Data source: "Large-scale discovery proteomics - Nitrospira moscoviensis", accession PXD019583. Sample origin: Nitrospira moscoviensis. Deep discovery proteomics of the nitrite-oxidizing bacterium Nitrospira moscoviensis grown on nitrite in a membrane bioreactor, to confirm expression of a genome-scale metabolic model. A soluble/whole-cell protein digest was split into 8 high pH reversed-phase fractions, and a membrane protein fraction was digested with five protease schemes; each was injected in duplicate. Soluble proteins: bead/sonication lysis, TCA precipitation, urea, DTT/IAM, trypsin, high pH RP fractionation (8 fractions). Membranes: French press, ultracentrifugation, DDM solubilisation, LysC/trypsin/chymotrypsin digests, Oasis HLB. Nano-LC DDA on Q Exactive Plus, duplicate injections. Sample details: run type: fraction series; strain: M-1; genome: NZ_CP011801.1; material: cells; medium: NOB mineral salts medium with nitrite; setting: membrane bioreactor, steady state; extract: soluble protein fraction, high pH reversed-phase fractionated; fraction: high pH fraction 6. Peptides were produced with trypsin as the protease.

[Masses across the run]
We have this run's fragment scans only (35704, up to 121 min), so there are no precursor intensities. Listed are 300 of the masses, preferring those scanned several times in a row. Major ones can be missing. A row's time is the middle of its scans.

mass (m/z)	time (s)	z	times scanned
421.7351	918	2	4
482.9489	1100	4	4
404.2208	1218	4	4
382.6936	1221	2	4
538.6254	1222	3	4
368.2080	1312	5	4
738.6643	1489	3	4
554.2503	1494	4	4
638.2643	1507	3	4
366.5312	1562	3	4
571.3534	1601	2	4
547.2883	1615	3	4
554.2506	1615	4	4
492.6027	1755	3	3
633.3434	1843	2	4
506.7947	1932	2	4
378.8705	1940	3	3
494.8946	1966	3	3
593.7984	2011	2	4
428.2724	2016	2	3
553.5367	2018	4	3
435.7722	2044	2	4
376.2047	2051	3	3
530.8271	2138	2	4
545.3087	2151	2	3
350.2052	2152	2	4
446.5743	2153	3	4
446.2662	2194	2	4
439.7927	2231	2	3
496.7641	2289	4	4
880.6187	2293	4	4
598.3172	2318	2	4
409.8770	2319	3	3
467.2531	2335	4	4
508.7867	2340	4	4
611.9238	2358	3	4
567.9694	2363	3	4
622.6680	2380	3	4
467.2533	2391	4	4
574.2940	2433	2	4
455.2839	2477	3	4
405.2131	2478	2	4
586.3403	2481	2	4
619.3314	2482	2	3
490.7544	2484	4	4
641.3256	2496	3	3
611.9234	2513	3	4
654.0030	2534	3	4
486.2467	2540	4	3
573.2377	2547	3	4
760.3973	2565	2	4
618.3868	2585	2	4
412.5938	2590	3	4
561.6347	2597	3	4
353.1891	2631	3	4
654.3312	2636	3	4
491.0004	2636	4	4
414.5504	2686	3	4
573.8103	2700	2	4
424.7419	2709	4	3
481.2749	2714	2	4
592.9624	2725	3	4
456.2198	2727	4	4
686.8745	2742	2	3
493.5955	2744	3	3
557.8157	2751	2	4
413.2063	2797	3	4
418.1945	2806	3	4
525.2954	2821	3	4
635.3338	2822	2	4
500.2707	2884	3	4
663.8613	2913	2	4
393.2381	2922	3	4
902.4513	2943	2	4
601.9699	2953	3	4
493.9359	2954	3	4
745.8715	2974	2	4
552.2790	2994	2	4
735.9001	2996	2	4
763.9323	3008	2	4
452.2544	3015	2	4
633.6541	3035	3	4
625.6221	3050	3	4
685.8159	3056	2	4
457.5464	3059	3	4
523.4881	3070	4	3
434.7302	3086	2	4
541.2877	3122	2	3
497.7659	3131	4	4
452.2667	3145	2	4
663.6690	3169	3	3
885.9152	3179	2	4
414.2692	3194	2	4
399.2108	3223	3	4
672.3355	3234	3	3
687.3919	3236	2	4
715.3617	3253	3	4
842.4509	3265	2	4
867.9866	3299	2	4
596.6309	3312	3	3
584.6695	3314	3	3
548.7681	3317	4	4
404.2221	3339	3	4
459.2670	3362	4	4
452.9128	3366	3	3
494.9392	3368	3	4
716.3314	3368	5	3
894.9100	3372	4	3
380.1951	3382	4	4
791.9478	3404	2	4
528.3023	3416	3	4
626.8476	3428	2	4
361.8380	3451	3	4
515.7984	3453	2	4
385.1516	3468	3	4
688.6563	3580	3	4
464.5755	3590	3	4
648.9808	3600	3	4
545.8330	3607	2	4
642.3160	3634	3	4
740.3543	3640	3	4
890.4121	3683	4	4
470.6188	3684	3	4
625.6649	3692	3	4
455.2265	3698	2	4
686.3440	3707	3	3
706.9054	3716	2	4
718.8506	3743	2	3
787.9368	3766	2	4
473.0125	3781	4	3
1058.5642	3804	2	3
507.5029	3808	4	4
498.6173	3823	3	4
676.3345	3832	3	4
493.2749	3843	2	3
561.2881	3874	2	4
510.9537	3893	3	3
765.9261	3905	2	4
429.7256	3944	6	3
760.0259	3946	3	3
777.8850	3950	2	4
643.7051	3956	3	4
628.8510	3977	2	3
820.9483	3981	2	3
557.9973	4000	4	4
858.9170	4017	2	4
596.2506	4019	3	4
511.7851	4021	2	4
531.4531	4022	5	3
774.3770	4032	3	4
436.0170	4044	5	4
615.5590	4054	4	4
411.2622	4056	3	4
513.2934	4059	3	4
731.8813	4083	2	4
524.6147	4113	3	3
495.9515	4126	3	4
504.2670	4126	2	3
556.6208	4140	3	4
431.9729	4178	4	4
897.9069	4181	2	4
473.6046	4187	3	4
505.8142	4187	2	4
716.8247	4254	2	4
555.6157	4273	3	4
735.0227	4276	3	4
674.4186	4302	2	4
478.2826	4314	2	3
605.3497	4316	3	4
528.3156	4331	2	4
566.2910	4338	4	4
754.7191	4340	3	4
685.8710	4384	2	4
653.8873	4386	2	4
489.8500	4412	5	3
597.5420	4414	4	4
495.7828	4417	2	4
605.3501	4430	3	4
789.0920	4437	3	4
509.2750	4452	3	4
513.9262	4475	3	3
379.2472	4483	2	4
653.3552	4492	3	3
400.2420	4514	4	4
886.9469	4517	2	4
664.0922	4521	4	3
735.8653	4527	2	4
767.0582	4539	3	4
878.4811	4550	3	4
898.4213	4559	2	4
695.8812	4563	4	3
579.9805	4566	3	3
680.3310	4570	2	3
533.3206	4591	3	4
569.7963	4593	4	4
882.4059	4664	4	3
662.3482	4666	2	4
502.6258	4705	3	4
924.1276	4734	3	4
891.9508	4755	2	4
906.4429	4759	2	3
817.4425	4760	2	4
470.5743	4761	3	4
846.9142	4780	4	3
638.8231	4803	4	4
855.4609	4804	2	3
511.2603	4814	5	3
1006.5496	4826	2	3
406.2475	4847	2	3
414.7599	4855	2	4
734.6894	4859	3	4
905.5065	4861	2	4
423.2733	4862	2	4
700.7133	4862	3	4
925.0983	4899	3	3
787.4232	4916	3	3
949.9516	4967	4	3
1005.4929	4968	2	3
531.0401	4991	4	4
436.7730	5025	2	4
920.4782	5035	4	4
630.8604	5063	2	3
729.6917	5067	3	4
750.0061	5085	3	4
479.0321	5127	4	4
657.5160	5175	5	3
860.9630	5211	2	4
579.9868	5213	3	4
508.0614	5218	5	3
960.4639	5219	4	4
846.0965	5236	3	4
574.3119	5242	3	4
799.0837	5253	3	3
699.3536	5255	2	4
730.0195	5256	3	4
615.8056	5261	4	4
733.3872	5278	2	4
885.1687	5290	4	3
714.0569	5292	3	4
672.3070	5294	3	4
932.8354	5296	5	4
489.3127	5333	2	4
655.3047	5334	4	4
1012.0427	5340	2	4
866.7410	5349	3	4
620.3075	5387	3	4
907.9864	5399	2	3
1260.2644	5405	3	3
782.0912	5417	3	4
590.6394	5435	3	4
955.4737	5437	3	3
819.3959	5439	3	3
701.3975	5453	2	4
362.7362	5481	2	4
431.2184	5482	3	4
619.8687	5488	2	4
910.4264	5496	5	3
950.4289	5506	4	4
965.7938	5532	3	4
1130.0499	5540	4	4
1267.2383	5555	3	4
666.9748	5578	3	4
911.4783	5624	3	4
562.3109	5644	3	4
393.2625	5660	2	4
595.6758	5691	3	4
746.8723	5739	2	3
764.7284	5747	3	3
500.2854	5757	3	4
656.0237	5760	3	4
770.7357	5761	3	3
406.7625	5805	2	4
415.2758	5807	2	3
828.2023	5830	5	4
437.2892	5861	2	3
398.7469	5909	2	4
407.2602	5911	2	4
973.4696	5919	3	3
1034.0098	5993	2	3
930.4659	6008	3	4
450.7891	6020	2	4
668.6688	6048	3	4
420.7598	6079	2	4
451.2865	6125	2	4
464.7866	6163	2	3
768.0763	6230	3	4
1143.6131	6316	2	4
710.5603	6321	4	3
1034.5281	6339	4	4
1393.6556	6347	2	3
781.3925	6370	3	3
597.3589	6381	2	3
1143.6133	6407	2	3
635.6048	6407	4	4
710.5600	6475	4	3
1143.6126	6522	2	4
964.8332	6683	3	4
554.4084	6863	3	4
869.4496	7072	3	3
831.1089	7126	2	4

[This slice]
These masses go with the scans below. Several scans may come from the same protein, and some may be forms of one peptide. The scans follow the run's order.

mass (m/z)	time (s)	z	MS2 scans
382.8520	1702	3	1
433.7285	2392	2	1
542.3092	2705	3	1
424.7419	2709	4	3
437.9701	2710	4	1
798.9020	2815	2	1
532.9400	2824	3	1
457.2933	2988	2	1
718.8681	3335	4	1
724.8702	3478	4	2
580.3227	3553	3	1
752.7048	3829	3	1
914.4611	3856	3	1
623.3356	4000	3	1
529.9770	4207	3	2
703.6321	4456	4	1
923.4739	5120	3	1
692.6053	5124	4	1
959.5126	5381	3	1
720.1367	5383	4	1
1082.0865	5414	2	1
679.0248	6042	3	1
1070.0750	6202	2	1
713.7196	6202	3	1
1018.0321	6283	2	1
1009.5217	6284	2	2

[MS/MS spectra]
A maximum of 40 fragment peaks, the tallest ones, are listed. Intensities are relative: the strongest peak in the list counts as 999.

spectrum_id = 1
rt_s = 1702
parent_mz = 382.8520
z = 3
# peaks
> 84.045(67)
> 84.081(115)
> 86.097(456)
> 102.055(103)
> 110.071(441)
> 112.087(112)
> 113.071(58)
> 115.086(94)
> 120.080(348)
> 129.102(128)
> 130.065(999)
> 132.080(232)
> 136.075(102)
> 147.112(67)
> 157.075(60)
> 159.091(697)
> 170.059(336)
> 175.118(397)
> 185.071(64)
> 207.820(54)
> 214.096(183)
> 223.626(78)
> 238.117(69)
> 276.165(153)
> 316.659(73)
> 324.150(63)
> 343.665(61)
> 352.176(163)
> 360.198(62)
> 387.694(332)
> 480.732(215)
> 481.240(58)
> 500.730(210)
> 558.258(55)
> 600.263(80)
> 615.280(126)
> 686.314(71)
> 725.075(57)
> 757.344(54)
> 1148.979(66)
Possible identities: {"WWAAGERDR": "very high, 99%"}
Protein: aldehyde dehydrogenase (NAD(+)) (NITMOv2_4411, A0A0K2GIL8)
Peak annotations: {"84.05": "immonium E-18", "102.06": "immonium E", "112.09": "immonium R-17", "159.09": "immonium W", "175.12": "y(1)", "223.63": "y(3)(2+)", "316.66": "y(5)(2+)", "343.67": "y(6)-17(2+)", "352.18": "y(6)(2+)", "387.69": "y(7)(2+)", "480.73": "y(8)(2+)", "558.26": "y(4)-17", "615.28": "y(5)-17", "686.31": "y(6)-17"}

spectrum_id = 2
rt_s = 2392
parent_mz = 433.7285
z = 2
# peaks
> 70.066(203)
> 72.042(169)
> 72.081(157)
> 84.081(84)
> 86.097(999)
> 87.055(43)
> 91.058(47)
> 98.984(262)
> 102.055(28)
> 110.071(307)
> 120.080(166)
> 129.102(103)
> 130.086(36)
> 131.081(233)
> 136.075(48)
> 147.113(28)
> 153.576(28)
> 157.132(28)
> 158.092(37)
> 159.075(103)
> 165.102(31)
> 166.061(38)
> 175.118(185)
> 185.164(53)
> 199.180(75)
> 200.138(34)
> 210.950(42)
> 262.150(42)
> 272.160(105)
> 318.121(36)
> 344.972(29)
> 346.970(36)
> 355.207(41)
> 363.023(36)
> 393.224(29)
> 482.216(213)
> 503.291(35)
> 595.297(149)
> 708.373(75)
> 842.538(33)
Possible identities: {"SALIFC(+57.02)R": "high, 95%"}
Protein: DEAD-box ATP-dependent RNA helicase RhpA (deaD, A0A0K2GCU7)
Peak annotations: {"86.10": "immonium L/I", "120.08": "immonium F", "131.08": "a(2)", "158.09": "y(1)-17", "159.08": "b(2)", "175.12": "y(1)", "272.16": "b(3)", "318.12": "y(2)-17", "482.22": "y(3)", "595.30": "y(4)", "708.37": "y(5)"}

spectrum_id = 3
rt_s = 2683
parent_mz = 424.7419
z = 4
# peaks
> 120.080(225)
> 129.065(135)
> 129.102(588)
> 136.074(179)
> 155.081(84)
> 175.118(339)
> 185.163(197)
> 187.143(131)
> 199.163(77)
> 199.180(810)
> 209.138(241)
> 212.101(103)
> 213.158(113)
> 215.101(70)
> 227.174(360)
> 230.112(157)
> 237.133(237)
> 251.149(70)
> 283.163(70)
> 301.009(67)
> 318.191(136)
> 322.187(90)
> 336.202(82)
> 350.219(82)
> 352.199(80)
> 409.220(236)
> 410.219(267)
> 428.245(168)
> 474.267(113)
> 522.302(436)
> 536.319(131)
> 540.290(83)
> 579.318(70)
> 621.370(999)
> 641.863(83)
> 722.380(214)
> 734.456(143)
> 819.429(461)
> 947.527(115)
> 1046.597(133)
Possible identities: {"AGATIHVVKPGETLFR": "very high, 98%"}
Protein: LysM domain-containing protein (NITMOv2_2298, A0A0K2GCW8)
Peak annotations: {"120.08": "immonium F", "129.07": "b(2)", "175.12": "y(1)", "212.10": "int(GAT-18)", "230.11": "int(GAT)", "322.19": "y(2)", "336.20": "int(HVV)", "350.22": "int(IHV)", "352.20": "int(TIH)", "410.22": "y(7)(2+)", "428.25": "y(11)(3+)", "474.27": "y(8)(2+)", "536.32": "y(4)", "641.86": "y(11)(2+)", "722.38": "y(6)", "819.43": "y(7)", "947.53": "y(8)", "1046.60": "y(9)"}
Probably mixed in: LLVIYAR (2+), giving b(2) 227.17, y(3) 409.22, y(4) 522.30, y(5) 621.37, y(6) 734.46

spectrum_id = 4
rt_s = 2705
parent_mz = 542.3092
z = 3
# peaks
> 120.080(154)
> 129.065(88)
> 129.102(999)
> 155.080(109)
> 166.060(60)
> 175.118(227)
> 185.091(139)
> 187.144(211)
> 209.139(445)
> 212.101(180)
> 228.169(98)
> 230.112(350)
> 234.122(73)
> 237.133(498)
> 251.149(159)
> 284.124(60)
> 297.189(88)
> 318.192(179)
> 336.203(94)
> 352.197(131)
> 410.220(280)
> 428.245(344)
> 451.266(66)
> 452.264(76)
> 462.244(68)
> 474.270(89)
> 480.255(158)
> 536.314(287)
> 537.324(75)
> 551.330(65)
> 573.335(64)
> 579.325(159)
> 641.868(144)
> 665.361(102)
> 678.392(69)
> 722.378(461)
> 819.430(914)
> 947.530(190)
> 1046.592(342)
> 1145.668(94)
Compared with scan 3, the neutral mass is about 71.03 Da lighter. Shared peaks include scan 3's y(4), y(6), y(7), y(7)(2+), y(8), y(8)(2+), y(9) and y(11)(2+).
Possible identities: {"GATIHVVKPGETLFR": "very high, 99%"}
Protein: LysM domain-containing protein (NITMOv2_2298, A0A0K2GCW8)
Peak annotations: {"120.08": "immonium F", "129.07": "b(2)", "155.08": "int(PG)", "175.12": "y(1)", "209.14": "int(HV-28)", "212.10": "b(3)-18", "228.17": "int(VK)", "230.11": "b(3)", "237.13": "int(HV)", "251.15": "int(IH)", "284.12": "int(PGE)", "336.20": "int(HVV)", "352.20": "int(TIH)", "410.22": "y(7)(2+)", "451.27": "int(TIHV)", "452.26": "a(5)", "462.24": "b(5)-18", "474.27": "y(8)(2+)", "480.26": "b(5)", "536.31": "y(4)", "551.33": "a(6)", "573.34": "y(10)(2+)", "579.33": "b(6)", "641.87": "y(11)(2+)", "665.36": "y(5)", "678.39": "b(7)", "722.38": "y(6)", "819.43": "y(7)", "947.53": "y(8)", "1046.59": "y(9)", "1145.67": "y(10)"}

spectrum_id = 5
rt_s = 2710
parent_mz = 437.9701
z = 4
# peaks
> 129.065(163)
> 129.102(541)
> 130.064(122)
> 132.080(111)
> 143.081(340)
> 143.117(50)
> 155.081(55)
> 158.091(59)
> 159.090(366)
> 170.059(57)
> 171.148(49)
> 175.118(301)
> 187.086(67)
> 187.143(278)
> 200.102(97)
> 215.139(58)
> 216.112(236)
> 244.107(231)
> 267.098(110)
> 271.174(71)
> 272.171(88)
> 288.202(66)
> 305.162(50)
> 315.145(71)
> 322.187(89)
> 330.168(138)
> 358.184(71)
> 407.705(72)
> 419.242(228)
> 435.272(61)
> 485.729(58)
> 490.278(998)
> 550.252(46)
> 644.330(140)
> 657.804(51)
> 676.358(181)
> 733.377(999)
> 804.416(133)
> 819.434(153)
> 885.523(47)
Possible identities: {"AGATIHVVKPGETLFR plus an iron(III) ion in place of three protons (+52.911 Da), site not determined": "low, 40%"}
Protein: LysM domain-containing protein (NITMOv2_2298, A0A0K2GCW8), if the peptide is right
Peak annotations: {"129.07": "b(2)", "158.09": "y(1)-17", "175.12": "y(1)", "200.10": "b(3)", "305.16": "y(2)-17", "322.19": "y(2)", "435.27": "y(3)", "550.25": "y(9)(2+)", "657.80": "b(13)(2+)"}

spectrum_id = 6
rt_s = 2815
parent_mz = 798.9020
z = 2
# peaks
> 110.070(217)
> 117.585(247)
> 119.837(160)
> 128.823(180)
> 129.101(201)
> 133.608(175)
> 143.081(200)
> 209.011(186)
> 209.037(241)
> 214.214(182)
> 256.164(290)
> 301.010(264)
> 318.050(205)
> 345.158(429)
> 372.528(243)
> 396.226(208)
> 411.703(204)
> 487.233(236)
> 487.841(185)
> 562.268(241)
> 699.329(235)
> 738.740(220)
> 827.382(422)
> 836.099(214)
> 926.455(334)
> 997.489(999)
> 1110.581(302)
Possible identities: {"AALC(+57.02)AIAVQHIC(+57.02)NR": "very high, 99%"}
Protein: aldehyde dehydrogenase (NAD(+)) (NITMOv2_4411, A0A0K2GIL8)
Peak annotations: {"110.07": "immonium H", "143.08": "b(2)", "256.16": "b(3)", "345.16": "int(ALC(+57.02))", "487.23": "b(5)", "562.27": "y(4)", "699.33": "y(5)", "827.38": "y(6)", "926.46": "y(7)", "997.49": "y(8)", "1110.58": "y(9)"}

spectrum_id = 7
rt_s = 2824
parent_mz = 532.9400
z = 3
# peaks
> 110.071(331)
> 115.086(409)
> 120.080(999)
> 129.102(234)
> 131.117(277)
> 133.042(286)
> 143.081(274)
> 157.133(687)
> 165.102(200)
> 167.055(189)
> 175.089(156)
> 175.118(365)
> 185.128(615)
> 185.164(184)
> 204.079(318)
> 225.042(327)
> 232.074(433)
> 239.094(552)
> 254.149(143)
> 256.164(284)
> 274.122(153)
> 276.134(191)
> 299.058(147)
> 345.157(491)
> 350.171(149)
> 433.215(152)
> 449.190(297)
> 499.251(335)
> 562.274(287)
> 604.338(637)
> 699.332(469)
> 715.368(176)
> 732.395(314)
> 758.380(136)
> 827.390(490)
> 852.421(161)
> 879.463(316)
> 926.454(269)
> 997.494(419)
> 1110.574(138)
Same neutral mass as scan 6, at another charge and at about the same time. Recurring here: that scan's b(2), b(3), y(4), y(5), y(6), y(7), y(8) and y(9).
Possible identities: {"AALC(+57.02)AIAVQHIC(+57.02)NR": "very high, 99%"}
Protein: aldehyde dehydrogenase (NAD(+)) (NITMOv2_4411, A0A0K2GIL8)
Peak annotations: {"110.07": "immonium H", "115.09": "a(2)", "133.04": "immonium C(cam)", "143.08": "b(2)", "175.12": "y(1)", "256.16": "b(3)", "345.16": "int(ALC(+57.02))", "350.17": "y(5)(2+)", "449.19": "y(3)", "499.25": "y(8)(2+)", "562.27": "y(4)", "699.33": "y(5)", "827.39": "y(6)", "926.45": "y(7)", "997.49": "y(8)", "1110.57": "y(9)"}

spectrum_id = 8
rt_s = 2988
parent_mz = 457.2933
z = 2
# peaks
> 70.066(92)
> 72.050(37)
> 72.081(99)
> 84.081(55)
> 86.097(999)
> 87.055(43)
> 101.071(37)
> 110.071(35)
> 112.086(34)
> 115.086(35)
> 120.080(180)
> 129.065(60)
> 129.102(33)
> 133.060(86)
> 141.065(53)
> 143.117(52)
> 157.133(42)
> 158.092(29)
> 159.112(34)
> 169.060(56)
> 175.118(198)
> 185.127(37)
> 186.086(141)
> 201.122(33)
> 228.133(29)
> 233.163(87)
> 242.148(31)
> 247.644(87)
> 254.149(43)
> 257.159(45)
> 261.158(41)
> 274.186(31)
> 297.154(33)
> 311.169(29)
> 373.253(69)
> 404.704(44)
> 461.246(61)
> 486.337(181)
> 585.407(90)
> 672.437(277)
Possible identities: {"AGLSVLVVR": "very high, 99%"}
Protein: Putative Universal stress protein (NITMOv2_3935, A0A0K2GH84)
Peak annotations: {"72.08": "immonium V", "86.10": "immonium L/I", "101.07": "a(2)", "112.09": "immonium R-17", "129.07": "b(2)", "158.09": "y(1)-17", "175.12": "y(1)", "201.12": "int(LS)", "242.15": "b(3)", "257.16": "y(2)-17", "274.19": "y(2)", "311.17": "b(4)-18", "373.25": "y(3)", "486.34": "y(4)", "585.41": "y(5)", "672.44": "y(6)"}

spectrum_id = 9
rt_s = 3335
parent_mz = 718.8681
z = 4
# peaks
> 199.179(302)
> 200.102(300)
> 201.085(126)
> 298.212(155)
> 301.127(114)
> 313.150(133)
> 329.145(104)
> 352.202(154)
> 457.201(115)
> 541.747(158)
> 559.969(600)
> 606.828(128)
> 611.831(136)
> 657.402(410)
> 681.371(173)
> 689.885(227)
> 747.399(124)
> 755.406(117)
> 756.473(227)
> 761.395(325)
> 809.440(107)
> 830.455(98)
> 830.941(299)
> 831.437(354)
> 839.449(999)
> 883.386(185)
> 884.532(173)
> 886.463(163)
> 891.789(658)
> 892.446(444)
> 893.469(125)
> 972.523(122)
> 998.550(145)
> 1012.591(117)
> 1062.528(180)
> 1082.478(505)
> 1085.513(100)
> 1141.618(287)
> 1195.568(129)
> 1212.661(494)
Possible identities: {"AQGGERPEQEIPAMPVRPPEFGRPAR": "low, 60%"}
Protein: DEAD-box ATP-dependent RNA helicase RhpA (deaD, A0A0K2GCU7), if the peptide is right
Peak annotations: {"200.10": "b(2)", "352.20": "y(6)(2+)", "541.75": "b(10)(2+)", "559.97": "y(15)(3+)", "681.37": "y(12)-17(2+)", "689.89": "y(12)(2+)", "755.41": "y(13)(2+)", "830.94": "y(15)-17(2+)", "831.44": "y(15)-17(2+) isotope", "839.45": "y(15)(2+)", "891.79": "y(24)(3+)", "1082.48": "b(10)", "1195.57": "b(11)"}

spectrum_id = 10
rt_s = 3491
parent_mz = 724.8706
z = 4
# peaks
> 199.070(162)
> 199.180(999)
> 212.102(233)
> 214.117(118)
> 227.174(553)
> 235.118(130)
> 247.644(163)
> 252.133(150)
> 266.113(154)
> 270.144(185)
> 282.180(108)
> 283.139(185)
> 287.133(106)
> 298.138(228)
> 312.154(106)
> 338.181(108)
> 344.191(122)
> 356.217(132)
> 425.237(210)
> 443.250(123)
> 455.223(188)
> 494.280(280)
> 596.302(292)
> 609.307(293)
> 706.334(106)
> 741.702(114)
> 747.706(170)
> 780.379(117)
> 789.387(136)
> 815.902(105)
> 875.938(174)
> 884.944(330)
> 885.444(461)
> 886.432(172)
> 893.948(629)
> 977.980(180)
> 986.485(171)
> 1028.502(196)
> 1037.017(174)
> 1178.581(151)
Possible identities: {"LIESVNPATGQPIAAVRPC(+57.02)TPDDYRR": "high, 90%"}
Protein: aldehyde dehydrogenase (NAD(+)) (NITMOv2_4411, A0A0K2GIL8)
Peak annotations: {"199.18": "a(2)", "212.10": "int(NP)", "214.12": "int(VN)", "227.17": "b(2)", "247.64": "y(3)(2+)", "252.13": "int(PAT-18)", "270.14": "int(PAT)", "282.18": "int(PIA)", "283.14": "int(NPA)", "287.13": "int(TGQ)", "356.22": "b(3)", "425.24": "b(4)-18", "443.25": "b(4)", "455.22": "int(PATGQ)", "494.28": "y(3)", "596.30": "y(15)(3+)", "609.31": "y(4)", "747.71": "y(20)(3+)", "884.94": "y(15)-18(2+)", "885.44": "y(15)-17(2+)", "893.95": "y(15)(2+)", "977.98": "y(17)-17(2+)", "986.49": "y(17)(2+)", "1028.50": "y(18)-17(2+)", "1037.02": "y(18)(2+)"}

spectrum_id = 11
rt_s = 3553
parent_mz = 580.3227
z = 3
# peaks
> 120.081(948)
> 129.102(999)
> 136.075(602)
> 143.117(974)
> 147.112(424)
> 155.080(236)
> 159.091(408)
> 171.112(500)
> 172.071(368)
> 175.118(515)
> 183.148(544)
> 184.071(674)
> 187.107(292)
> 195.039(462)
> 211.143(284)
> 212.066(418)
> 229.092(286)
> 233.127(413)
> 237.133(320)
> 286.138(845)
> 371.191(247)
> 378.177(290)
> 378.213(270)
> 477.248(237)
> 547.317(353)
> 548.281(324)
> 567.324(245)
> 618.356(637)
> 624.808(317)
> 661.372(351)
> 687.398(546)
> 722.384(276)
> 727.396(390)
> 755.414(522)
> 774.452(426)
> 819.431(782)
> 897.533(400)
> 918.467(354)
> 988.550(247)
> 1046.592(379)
Possible identities: {"(+43.01)-AGATIHVVKPGETLFR": "very low, 35%"}
Protein: LysM domain-containing protein (NITMOv2_2298, A0A0K2GCW8), if the peptide is right
Peak annotations: {"120.08": "immonium F", "172.07": "b(2)", "175.12": "y(1)", "722.38": "y(6)", "819.43": "y(7)", "1046.59": "y(9)"}

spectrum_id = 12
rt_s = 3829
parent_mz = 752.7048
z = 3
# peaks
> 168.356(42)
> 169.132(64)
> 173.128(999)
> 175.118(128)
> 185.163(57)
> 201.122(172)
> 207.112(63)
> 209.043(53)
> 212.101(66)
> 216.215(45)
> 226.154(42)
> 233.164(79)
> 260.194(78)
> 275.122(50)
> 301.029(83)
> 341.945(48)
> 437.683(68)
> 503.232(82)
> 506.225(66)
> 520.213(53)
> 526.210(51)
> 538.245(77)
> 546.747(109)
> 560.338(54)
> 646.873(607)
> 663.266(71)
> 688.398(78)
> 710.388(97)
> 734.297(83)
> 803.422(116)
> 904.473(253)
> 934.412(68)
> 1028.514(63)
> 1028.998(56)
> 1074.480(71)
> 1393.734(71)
Possible identities: {"TVC(+57.02)DIHHAASFITDQTQALK": "very high, 99%"}
Protein: Putative Universal stress protein (NITMOv2_3935, A0A0K2GH84)
Peak annotations: {"173.13": "a(2)", "201.12": "b(2)", "260.19": "y(2)", "275.12": "int(HH)", "503.23": "b(9)(2+)", "526.21": "int(C(+57.02)DIH)", "546.75": "b(10)(2+)", "560.34": "y(5)", "688.40": "y(6)", "803.42": "y(7)", "904.47": "y(8)", "934.41": "b(8)", "1028.51": "y(18)(2+)", "1074.48": "b(10)-18", "1393.73": "y(13)"}

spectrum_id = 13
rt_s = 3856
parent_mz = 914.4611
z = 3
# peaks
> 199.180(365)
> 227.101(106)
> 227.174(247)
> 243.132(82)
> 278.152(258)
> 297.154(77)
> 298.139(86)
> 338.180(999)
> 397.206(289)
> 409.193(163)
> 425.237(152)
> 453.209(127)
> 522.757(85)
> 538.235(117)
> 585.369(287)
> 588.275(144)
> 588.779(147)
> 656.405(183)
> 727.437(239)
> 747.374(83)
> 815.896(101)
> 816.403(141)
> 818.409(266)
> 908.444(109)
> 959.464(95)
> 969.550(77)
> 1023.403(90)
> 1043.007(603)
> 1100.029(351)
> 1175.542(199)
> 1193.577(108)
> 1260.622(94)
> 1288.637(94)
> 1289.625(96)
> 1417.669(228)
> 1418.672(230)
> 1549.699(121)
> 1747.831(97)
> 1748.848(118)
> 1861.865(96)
Possible identities: {"LIESVNPATGQPIAAVRPC(+57.02)TPDDYR isolated at M+1": "high, 90%"}
Protein: aldehyde dehydrogenase (NAD(+)) (NITMOv2_4411, A0A0K2GIL8)
Peak annotations: {"199.18": "a(2)", "227.17": "b(2)", "243.13": "int(IE)", "338.18": "y(2)", "425.24": "b(4)-18", "453.21": "y(3)", "815.90": "y(14)(2+)", "816.40": "y(14)(2+) isotope", "908.44": "y(16)(2+)", "1023.40": "y(8)", "1043.01": "y(19)(2+)", "1100.03": "y(20)(2+)", "1193.58": "b(23)-17(2+)"}

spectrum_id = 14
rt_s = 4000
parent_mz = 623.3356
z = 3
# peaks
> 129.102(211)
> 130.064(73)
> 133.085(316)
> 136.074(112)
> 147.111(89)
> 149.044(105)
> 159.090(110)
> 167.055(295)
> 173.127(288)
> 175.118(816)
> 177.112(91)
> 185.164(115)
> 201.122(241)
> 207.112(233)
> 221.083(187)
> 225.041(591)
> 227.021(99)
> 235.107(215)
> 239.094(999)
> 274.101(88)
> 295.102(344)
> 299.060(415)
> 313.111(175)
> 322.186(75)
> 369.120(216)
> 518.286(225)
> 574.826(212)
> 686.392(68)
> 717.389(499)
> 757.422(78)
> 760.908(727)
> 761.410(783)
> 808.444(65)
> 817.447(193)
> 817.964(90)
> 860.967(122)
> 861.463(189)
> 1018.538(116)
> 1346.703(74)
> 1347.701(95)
Possible identities: {"FSISGEVLGGPAPRPLDR": "high, 90%"}
Protein: Putative Quinol-cytochrome c reductase, iron-sulfur subunit (Rieske iron-sulfur protein) (NITMOv2_3961, A0A0K2GHB1)
Peak annotations: {"175.12": "y(1)", "207.11": "a(2)", "235.11": "b(2)", "274.10": "int(SGE)", "518.29": "y(10)(2+)", "574.83": "y(11)(2+)", "717.39": "y(14)(2+)", "760.91": "y(15)(2+)", "761.41": "y(15)(2+) isotope", "808.44": "y(16)-18(2+)", "817.45": "y(16)(2+)", "860.97": "y(17)(2+)", "861.46": "y(17)(2+) isotope", "1018.54": "y(10)-17"}

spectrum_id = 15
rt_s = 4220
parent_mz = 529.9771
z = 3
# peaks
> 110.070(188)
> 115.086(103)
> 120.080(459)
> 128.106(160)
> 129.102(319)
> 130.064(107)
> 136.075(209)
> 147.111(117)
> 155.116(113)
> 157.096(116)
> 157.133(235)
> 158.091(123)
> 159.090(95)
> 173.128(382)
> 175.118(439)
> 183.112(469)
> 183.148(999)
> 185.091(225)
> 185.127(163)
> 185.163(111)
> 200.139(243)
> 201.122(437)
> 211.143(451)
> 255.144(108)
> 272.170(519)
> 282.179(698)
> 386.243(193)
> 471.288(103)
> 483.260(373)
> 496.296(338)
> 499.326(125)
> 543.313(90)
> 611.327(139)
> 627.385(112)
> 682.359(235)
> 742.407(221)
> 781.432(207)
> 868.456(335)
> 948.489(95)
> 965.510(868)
Possible identities: {"VTVLPIPSVADLHAR": "very high, 99%"}
Protein: DEAD-box ATP-dependent RNA helicase RhpA (deaD, A0A0K2GCU7)
Peak annotations: {"110.07": "immonium H", "157.10": "int(PS-28)", "158.09": "y(1)-17", "173.13": "a(2)", "175.12": "y(1)", "183.11": "b(2)-18", "183.15": "int(LP-28)", "185.09": "int(PS)", "201.12": "b(2)", "211.14": "int(LP)", "282.18": "b(3)-18", "483.26": "y(9)(2+)", "496.30": "y(4)", "611.33": "y(5)", "682.36": "y(6)", "781.43": "y(7)", "868.46": "y(8)", "948.49": "y(9)-17", "965.51": "y(9)"}

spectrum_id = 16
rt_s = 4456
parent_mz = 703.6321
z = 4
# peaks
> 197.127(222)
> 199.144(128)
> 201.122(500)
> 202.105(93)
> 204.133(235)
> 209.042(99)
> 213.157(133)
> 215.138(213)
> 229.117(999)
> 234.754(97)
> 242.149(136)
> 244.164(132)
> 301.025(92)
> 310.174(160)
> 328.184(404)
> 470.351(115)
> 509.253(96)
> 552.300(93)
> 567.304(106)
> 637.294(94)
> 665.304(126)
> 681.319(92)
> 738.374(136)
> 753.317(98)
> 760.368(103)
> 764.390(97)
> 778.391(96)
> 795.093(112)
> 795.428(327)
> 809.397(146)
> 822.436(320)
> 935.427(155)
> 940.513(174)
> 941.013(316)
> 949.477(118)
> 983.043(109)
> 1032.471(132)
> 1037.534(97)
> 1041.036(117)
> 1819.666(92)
Possible identities: none found

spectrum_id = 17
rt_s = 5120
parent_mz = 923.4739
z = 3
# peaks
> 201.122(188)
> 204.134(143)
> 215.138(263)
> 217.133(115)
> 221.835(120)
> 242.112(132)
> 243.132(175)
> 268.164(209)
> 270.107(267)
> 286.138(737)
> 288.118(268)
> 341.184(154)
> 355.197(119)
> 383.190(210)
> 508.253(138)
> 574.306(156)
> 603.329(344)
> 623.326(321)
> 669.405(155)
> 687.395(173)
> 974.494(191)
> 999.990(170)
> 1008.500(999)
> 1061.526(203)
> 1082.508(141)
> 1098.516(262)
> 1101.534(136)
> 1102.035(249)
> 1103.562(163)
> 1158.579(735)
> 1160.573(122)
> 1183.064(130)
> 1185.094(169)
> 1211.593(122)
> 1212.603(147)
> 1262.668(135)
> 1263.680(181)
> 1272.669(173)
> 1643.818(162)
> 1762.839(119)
Possible identities: {"GLDIPSVSHVVNYDLPSSAEIYVHR isolated at M+1": "high, 90%"}
Protein: DEAD-box ATP-dependent RNA helicase RhpA (deaD, A0A0K2GCU7)
Peak annotations: {"270.11": "int(SAE-18)", "286.14": "b(3)", "288.12": "int(SAE)", "574.31": "y(4)", "687.40": "y(5)", "974.49": "y(8)", "999.99": "y(17)(2+)", "1061.53": "y(9)", "1158.58": "y(10)", "1185.09": "y(21)(2+)", "1762.84": "y(15)"}

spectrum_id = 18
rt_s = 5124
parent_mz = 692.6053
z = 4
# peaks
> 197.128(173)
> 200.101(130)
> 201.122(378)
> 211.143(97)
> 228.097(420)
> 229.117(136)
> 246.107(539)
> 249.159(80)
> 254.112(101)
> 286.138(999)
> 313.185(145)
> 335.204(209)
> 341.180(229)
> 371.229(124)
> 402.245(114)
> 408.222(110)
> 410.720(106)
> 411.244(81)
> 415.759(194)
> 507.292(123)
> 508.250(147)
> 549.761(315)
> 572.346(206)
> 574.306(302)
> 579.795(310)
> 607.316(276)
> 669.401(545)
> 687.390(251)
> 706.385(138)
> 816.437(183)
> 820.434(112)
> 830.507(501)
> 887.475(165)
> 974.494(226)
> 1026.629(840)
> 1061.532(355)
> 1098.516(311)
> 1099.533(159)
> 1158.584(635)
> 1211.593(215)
Possible identities: {"GLDIPSVSHVVNYDLPSSAEIYVHR": "high, 90%"}
Protein: DEAD-box ATP-dependent RNA helicase RhpA (deaD, A0A0K2GCU7)
Peak annotations: {"228.10": "int(SSA-18)", "246.11": "int(SSA)", "286.14": "b(3)", "313.19": "int(VVN)", "411.24": "y(3)", "508.25": "int(PSVSH)", "574.31": "y(4)", "579.80": "y(10)(2+)", "607.32": "int(PSVSHV)", "687.39": "y(5)", "816.44": "y(6)", "887.48": "y(7)", "974.49": "y(8)", "1061.53": "y(9)", "1158.58": "y(10)"}

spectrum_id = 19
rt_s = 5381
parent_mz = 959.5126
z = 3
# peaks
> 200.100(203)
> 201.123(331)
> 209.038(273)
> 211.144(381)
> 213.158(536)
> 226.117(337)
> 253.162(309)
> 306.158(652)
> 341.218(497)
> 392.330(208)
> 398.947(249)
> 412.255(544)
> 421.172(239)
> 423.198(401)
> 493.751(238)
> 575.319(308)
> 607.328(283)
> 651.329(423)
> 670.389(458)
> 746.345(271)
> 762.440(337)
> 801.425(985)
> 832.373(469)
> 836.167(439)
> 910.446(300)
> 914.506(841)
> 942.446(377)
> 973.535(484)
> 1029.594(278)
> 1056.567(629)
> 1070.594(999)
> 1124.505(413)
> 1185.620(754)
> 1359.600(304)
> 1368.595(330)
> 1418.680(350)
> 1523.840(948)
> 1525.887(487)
Possible identities: {"LVQAYEQVHIGDPLKDGVLMGPLIDR": "high, 90%"}
Protein: aldehyde dehydrogenase (NAD(+)) (NITMOv2_4411, A0A0K2GIL8)
Peak annotations: {"211.14": "int(PL)", "213.16": "b(2)", "341.22": "b(3)", "412.26": "b(4)", "421.17": "int(YEQ)", "423.20": "int(HIGD)", "575.32": "b(5)", "670.39": "y(6)", "762.44": "y(14)(2+)", "801.43": "y(7)", "914.51": "y(8)", "973.54": "y(18)(2+)", "1070.59": "y(10)", "1185.62": "y(11)", "1523.84": "y(14)"}

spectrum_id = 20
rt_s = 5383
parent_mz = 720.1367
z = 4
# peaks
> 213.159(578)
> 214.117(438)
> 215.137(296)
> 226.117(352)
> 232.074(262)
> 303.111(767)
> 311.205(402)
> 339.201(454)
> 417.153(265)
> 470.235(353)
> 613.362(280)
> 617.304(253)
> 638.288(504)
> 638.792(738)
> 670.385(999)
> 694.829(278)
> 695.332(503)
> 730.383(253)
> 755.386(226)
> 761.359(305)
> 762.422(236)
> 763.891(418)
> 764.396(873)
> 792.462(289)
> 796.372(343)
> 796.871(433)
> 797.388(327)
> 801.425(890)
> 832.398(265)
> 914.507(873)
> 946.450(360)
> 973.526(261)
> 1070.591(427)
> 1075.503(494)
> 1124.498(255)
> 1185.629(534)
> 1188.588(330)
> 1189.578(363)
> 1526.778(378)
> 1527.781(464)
Possible identities: {"LVQAYEQVHIGDPLKDGVLMGPLIDR isolated at M+1": "high, 90%"}
Protein: aldehyde dehydrogenase (NAD(+)) (NITMOv2_4411, A0A0K2GIL8)
Peak annotations: {"213.16": "b(2)", "613.36": "y(5)", "670.39": "y(6)", "755.39": "b(21)(3+)", "762.42": "y(14)(2+)", "801.43": "y(7)", "914.51": "y(8)", "973.53": "y(18)(2+)", "1070.59": "y(10)", "1185.63": "y(11)"}

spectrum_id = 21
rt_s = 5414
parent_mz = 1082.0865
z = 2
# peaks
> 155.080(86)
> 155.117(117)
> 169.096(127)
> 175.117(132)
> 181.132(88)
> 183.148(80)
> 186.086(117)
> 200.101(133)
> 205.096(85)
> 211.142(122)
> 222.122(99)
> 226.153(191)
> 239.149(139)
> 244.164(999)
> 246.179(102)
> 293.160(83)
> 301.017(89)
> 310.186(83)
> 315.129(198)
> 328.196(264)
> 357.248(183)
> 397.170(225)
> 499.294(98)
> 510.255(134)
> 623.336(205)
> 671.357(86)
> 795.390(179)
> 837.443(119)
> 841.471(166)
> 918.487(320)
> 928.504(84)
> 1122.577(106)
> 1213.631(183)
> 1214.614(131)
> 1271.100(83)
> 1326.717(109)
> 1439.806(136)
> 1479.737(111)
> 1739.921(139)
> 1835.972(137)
Possible identities: {"KQAPPSDLLGDLSGLQADLPK": "high, 90%"}
Protein: LysM domain-containing protein (NITMOv2_2298, A0A0K2GCW8)
Peak annotations: {"169.10": "int(AP)", "183.15": "int(LP-28)", "200.10": "int(QA)", "211.14": "int(LP)", "226.15": "y(2)-18", "239.15": "b(2)-18", "244.16": "y(2)", "310.19": "b(3)-18", "315.13": "int(QAD)", "328.20": "b(3)", "357.25": "y(3)", "397.17": "int(PPSD)", "510.26": "int(PPSDL)", "623.34": "int(PPSDLL)", "837.44": "b(8)", "841.47": "y(8)", "918.49": "y(18)(2+)", "928.50": "y(9)", "1122.58": "b(11)", "1213.63": "y(12)", "1326.72": "y(13)", "1439.81": "y(14)", "1835.97": "y(18)"}

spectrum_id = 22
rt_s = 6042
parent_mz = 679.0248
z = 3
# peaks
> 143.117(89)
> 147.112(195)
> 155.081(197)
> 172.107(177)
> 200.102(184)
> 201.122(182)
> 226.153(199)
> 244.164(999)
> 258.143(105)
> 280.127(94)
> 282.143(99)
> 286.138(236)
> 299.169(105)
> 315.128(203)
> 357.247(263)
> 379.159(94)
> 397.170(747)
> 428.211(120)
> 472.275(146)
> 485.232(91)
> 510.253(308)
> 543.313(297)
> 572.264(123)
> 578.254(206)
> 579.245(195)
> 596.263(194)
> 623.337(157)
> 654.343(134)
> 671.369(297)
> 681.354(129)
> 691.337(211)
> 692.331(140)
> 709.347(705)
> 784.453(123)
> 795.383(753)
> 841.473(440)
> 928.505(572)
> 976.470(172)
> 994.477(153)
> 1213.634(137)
Compared with scan 21, the neutral mass is about 128.11 Da lighter. Shared peaks include that scan's y(2), y(3), y(8), y(9) and y(12). Moved by the same mass: that scan's b(8) to 709.35 (b(7) here), b(11) to 994.48 (b(10) here).
Possible identities: {"QAPPSDLLGDLSGLQADLPK": "very high, 99%"}
Protein: LysM domain-containing protein (NITMOv2_2298, A0A0K2GCW8)
Peak annotations: {"147.11": "y(1)", "172.11": "a(2)", "200.10": "b(2)", "201.12": "int(LS)", "226.15": "y(2)-18", "244.16": "y(2)", "258.14": "int(LSG)", "280.13": "b(3)-17", "282.14": "int(PPS)", "286.14": "int(LGD)", "299.17": "int(GLQ)", "315.13": "int(QAD)", "357.25": "y(3)", "397.17": "int(PPSD)", "428.21": "int(LQAD)", "472.28": "y(4)", "510.25": "int(PPSDL)", "543.31": "y(5)", "578.25": "b(6)-18", "596.26": "b(6)", "623.34": "int(PPSDLL)", "654.34": "y(6)-17", "671.37": "y(6)", "681.35": "a(7)", "691.34": "b(7)-18", "709.35": "b(7)", "784.45": "y(7)", "841.47": "y(8)", "928.51": "y(9)", "976.47": "b(10)-18", "994.48": "b(10)", "1213.63": "y(12)"}

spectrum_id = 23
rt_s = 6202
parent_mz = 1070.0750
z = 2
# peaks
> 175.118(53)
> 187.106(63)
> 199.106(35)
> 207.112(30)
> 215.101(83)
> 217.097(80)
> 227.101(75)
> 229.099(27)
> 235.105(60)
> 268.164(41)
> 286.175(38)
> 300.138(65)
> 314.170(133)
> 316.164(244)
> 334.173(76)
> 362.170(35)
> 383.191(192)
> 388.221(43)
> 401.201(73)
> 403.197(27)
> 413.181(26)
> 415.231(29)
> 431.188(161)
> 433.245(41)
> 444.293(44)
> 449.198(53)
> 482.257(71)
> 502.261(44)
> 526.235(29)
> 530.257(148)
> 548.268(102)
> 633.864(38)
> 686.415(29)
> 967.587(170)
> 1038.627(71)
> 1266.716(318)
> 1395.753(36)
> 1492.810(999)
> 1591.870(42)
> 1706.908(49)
Possible identities: {"FSVVDVPEPMAPAIIEVLGR": "very high, 99%"}
Protein: DEAD-box ATP-dependent RNA helicase RhpA (deaD, A0A0K2GCU7)
Peak annotations: {"175.12": "y(1)", "187.11": "int(SV)", "199.11": "int(PE-28)", "207.11": "a(2)", "215.10": "int(VD)", "217.10": "b(2)-18", "227.10": "int(PE)", "229.10": "int(PM)", "235.11": "b(2)", "268.16": "int(SVV-18)", "286.18": "int(SVV)", "300.14": "int(PMA)", "314.17": "int(VVD)", "316.16": "b(3)-18", "334.17": "b(3)", "401.20": "int(SVVD)", "415.23": "b(4)-18", "433.25": "b(4)", "444.29": "y(4)", "530.26": "b(5)-18", "548.27": "b(5)", "633.86": "y(12)(2+)", "686.42": "y(6)", "967.59": "y(9)", "1038.63": "y(10)", "1266.72": "y(12)", "1395.75": "y(13)", "1492.81": "y(14)", "1591.87": "y(15)", "1706.91": "y(16)"}

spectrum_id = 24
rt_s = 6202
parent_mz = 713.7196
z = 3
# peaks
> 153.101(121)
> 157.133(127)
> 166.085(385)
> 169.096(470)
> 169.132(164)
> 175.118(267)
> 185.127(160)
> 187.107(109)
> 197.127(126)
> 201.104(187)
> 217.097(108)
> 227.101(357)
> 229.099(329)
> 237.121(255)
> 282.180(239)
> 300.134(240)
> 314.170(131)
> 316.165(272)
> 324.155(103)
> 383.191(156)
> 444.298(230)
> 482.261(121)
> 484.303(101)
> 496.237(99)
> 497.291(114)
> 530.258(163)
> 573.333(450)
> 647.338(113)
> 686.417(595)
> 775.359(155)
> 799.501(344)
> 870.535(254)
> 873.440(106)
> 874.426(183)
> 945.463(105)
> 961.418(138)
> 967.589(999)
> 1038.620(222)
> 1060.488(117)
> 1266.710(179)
The same neutral mass as scan 23, at another charge and at about the same time. Recurring here: that scan's y(1), y(4), y(6), y(9), y(10) and y(12).
Possible identities: {"FSVVDVPEPMAPAIIEVLGR": "very high, 99%"}
Protein: DEAD-box ATP-dependent RNA helicase RhpA (deaD, A0A0K2GCU7)
Peak annotations: {"157.13": "int(AI-28)", "169.10": "int(AP)", "169.13": "int(VP-28)", "175.12": "y(1)", "185.13": "int(AI)", "187.11": "int(SV)", "197.13": "int(VP)", "201.10": "int(PM-28)", "217.10": "b(2)-18", "227.10": "int(PE)", "229.10": "int(PM)", "282.18": "int(PAI)", "300.13": "int(PMA)", "314.17": "int(VVD)", "316.17": "b(3)-18", "324.16": "int(PEP)", "444.30": "y(4)", "484.30": "y(9)(2+)", "530.26": "b(5)-18", "573.33": "y(5)", "647.34": "b(6)", "686.42": "y(6)", "799.50": "y(7)", "870.54": "y(8)", "873.44": "b(8)", "967.59": "y(9)", "1038.62": "y(10)", "1266.71": "y(12)"}

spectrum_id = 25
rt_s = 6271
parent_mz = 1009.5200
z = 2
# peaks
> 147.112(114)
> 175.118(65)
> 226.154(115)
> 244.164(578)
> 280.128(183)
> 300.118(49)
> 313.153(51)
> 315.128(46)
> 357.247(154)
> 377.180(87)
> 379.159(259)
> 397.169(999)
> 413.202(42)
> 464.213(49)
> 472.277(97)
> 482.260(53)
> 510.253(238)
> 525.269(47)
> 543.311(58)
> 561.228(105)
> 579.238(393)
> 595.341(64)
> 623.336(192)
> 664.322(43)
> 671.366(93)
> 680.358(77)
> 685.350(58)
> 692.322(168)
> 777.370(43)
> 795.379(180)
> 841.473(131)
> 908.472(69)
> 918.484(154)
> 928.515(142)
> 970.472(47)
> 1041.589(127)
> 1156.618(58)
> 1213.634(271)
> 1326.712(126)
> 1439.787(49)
Relative to scan 22, this peptide measures about 17.03 Da lighter. Shared peaks include scan 22's y(2), y(3), y(4), y(5), y(6), y(8), y(9) and y(12). Moved by the same mass: scan 22's b(6) to 579.24, b(7) to 692.32.
Possible identities: {"(-17.03)-QAPPSDLLGDLSGLQADLPK": "very high, 99%"}
Protein: LysM domain-containing protein (NITMOv2_2298, A0A0K2GCW8)
Peak annotations: {"147.11": "y(1)", "226.15": "y(2)-18", "244.16": "y(2)", "280.13": "b(3)", "300.12": "int(PSD)", "315.13": "int(QAD)", "357.25": "y(3)", "377.18": "b(4)", "397.17": "int(PPSD)", "413.20": "int(PSDL)", "464.21": "b(5)", "472.28": "y(4)", "510.25": "int(PPSDL)", "543.31": "y(5)", "561.23": "b(6)-18", "579.24": "b(6)", "623.34": "int(PPSDLL)", "664.32": "a(7)", "671.37": "y(6)", "692.32": "b(7)", "841.47": "y(8)", "918.48": "y(18)(2+)", "928.52": "y(9)", "1041.59": "y(10)", "1156.62": "y(11)", "1213.63": "y(12)", "1326.71": "y(13)", "1439.79": "y(14)"}

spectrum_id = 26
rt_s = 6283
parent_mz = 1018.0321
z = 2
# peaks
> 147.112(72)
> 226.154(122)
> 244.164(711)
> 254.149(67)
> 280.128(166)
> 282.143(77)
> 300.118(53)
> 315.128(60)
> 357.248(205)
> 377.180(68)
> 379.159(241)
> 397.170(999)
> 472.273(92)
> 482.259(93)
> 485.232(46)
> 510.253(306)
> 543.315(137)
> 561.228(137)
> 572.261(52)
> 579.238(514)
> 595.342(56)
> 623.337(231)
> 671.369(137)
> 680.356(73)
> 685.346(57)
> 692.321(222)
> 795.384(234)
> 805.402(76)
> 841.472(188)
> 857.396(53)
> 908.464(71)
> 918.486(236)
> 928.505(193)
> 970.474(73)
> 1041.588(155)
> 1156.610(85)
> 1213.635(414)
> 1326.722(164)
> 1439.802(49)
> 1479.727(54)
Same neutral mass as scan 22, at another charge, but 4 min later. Recurring here: that scan's y(2), y(3), y(4), y(5), y(6), y(8), y(9) and y(12).
Possible identities: {"QAPPSDLLGDLSGLQADLPK": "very high, 99%"}
Protein: LysM domain-containing protein (NITMOv2_2298, A0A0K2GCW8)
Peak annotations: {"147.11": "y(1)", "226.15": "y(2)-18", "244.16": "y(2)", "280.13": "b(3)-17", "282.14": "int(PPS)", "300.12": "int(PSD)", "315.13": "int(QAD)", "357.25": "y(3)", "377.18": "b(4)-17", "397.17": "int(PPSD)", "472.27": "y(4)", "510.25": "int(PPSDL)", "543.32": "y(5)", "579.24": "b(6)-17", "623.34": "int(PPSDLL)", "671.37": "y(6)", "692.32": "b(7)-17", "805.40": "b(8)-17", "841.47": "y(8)", "918.49": "y(18)(2+)", "928.51": "y(9)", "1041.59": "y(10)", "1156.61": "y(11)", "1213.64": "y(12)", "1326.72": "y(13)", "1439.80": "y(14)"}

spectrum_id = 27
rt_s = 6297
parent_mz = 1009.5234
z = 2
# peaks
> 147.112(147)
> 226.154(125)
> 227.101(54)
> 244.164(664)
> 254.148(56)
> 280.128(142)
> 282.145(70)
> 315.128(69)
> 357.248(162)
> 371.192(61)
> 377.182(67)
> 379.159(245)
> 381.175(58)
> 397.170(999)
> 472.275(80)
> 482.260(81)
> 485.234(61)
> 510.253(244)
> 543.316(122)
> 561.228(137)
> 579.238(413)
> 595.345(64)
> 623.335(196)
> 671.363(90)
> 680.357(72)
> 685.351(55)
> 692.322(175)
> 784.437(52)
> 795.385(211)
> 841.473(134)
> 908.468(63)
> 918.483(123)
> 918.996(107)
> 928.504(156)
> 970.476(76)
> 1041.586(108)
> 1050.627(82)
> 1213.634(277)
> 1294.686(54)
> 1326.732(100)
The same precursor as scan 25 and at about the same time. The peaks in common include scan 25's y(4), y(5), y(6), y(8), y(9), y(10), y(12) and y(18)(2+).
Possible identities: {"(-17.03)-QAPPSDLLGDLSGLQADLPK": "very high, 99%"}
Protein: LysM domain-containing protein (NITMOv2_2298, A0A0K2GCW8)
Peak annotations: {"147.11": "y(1)", "226.15": "y(2)-18", "244.16": "y(2)", "280.13": "b(3)", "282.15": "int(PPS)", "315.13": "int(QAD)", "357.25": "y(3)", "377.18": "b(4)", "397.17": "int(PPSD)", "472.28": "y(4)", "510.25": "int(PPSDL)", "543.32": "y(5)", "561.23": "b(6)-18", "579.24": "b(6)", "623.34": "int(PPSDLL)", "671.36": "y(6)", "692.32": "b(7)", "841.47": "y(8)", "918.48": "y(18)(2+)", "928.50": "y(9)", "1041.59": "y(10)", "1213.63": "y(12)"}

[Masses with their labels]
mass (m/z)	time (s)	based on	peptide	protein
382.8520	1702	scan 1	WWAAGERDR	aldehyde dehydrogenase (NAD(+)) (A0A0K2GIL8)
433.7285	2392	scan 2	SALIFC(+57.02)R	deaD
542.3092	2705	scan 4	GATIHVVKPGETLFR	LysM domain-containing protein (A0A0K2GCW8)
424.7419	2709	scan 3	AGATIHVVKPGETLFR	LysM domain-containing protein (A0A0K2GCW8)
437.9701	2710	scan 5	AGATIHVVKPGETLFR plus an iron(III) ion in place of three protons (+52.911 Da), site not determined (only a guess)	LysM domain-containing protein (A0A0K2GCW8), if the peptide is right
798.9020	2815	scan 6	AALC(+57.02)AIAVQHIC(+57.02)NR	aldehyde dehydrogenase (NAD(+)) (A0A0K2GIL8)
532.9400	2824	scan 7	AALC(+57.02)AIAVQHIC(+57.02)NR	aldehyde dehydrogenase (NAD(+)) (A0A0K2GIL8)
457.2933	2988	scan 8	AGLSVLVVR	Putative Universal stress protein (A0A0K2GH84)
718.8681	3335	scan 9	AQGGERPEQEIPAMPVRPPEFGRPAR (uncertain)	deaD, if the peptide is right
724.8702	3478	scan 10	LIESVNPATGQPIAAVRPC(+57.02)TPDDYRR	aldehyde dehydrogenase (NAD(+)) (A0A0K2GIL8)
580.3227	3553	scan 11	(+43.01)-AGATIHVVKPGETLFR (only a guess)	LysM domain-containing protein (A0A0K2GCW8), if the peptide is right
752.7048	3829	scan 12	TVC(+57.02)DIHHAASFITDQTQALK	Putative Universal stress protein (A0A0K2GH84)
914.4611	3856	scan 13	LIESVNPATGQPIAAVRPC(+57.02)TPDDYR isolated at M+1	aldehyde dehydrogenase (NAD(+)) (A0A0K2GIL8)
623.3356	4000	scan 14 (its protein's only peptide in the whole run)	FSISGEVLGGPAPRPLDR	Putative Quinol-cytochrome c reductase, iron-sulfur subunit (Rieske iron-sulfur protein) (A0A0K2GHB1) (rests on one peptide)
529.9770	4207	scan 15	VTVLPIPSVADLHAR	deaD
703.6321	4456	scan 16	unassigned	-
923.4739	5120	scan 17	GLDIPSVSHVVNYDLPSSAEIYVHR isolated at M+1	deaD
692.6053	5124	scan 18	GLDIPSVSHVVNYDLPSSAEIYVHR	deaD
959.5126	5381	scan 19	LVQAYEQVHIGDPLKDGVLMGPLIDR	aldehyde dehydrogenase (NAD(+)) (A0A0K2GIL8)
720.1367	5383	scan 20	LVQAYEQVHIGDPLKDGVLMGPLIDR isolated at M+1	aldehyde dehydrogenase (NAD(+)) (A0A0K2GIL8)
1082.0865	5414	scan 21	KQAPPSDLLGDLSGLQADLPK	LysM domain-containing protein (A0A0K2GCW8)
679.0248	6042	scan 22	QAPPSDLLGDLSGLQADLPK	LysM domain-containing protein (A0A0K2GCW8)
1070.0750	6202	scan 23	FSVVDVPEPMAPAIIEVLGR	deaD
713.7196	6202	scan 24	FSVVDVPEPMAPAIIEVLGR	deaD
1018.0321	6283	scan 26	QAPPSDLLGDLSGLQADLPK	LysM domain-containing protein (A0A0K2GCW8)
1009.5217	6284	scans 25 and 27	(-17.03)-QAPPSDLLGDLSGLQADLPK	LysM domain-containing protein (A0A0K2GCW8)

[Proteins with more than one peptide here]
- Scans 1, 6, 7, 10, 13, 19 and 20: 5 peptides of aldehyde dehydrogenase (NAD(+)) (NITMOv2_4411, A0A0K2GIL8). These scans cover residues 25-59, 192-205 and 319-344 of its 508 residues.
- Scans 2, 15, 17, 18, 23 and 24: 4 peptides of DEAD-box ATP-dependent RNA helicase RhpA (deaD, A0A0K2GCU7). These scans cover residues 263-269, 324-348, 384-398 and 542-561 of its 576 residues. Scan 9 may belong here too.
- Scans 3, 4, 21, 22, 25, 26 and 27: 4 peptides of LysM domain-containing protein (NITMOv2_2298, A0A0K2GCW8). These scans cover residues 130-150 and 169-184 of its 218 residues. Scans 5 and 11 may belong here too.
- Scans 8 and 12: 2 peptides of Putative Universal stress protein (NITMOv2_3935, A0A0K2GH84). These scans cover residues 85-104 and 277-285 of its 285 residues.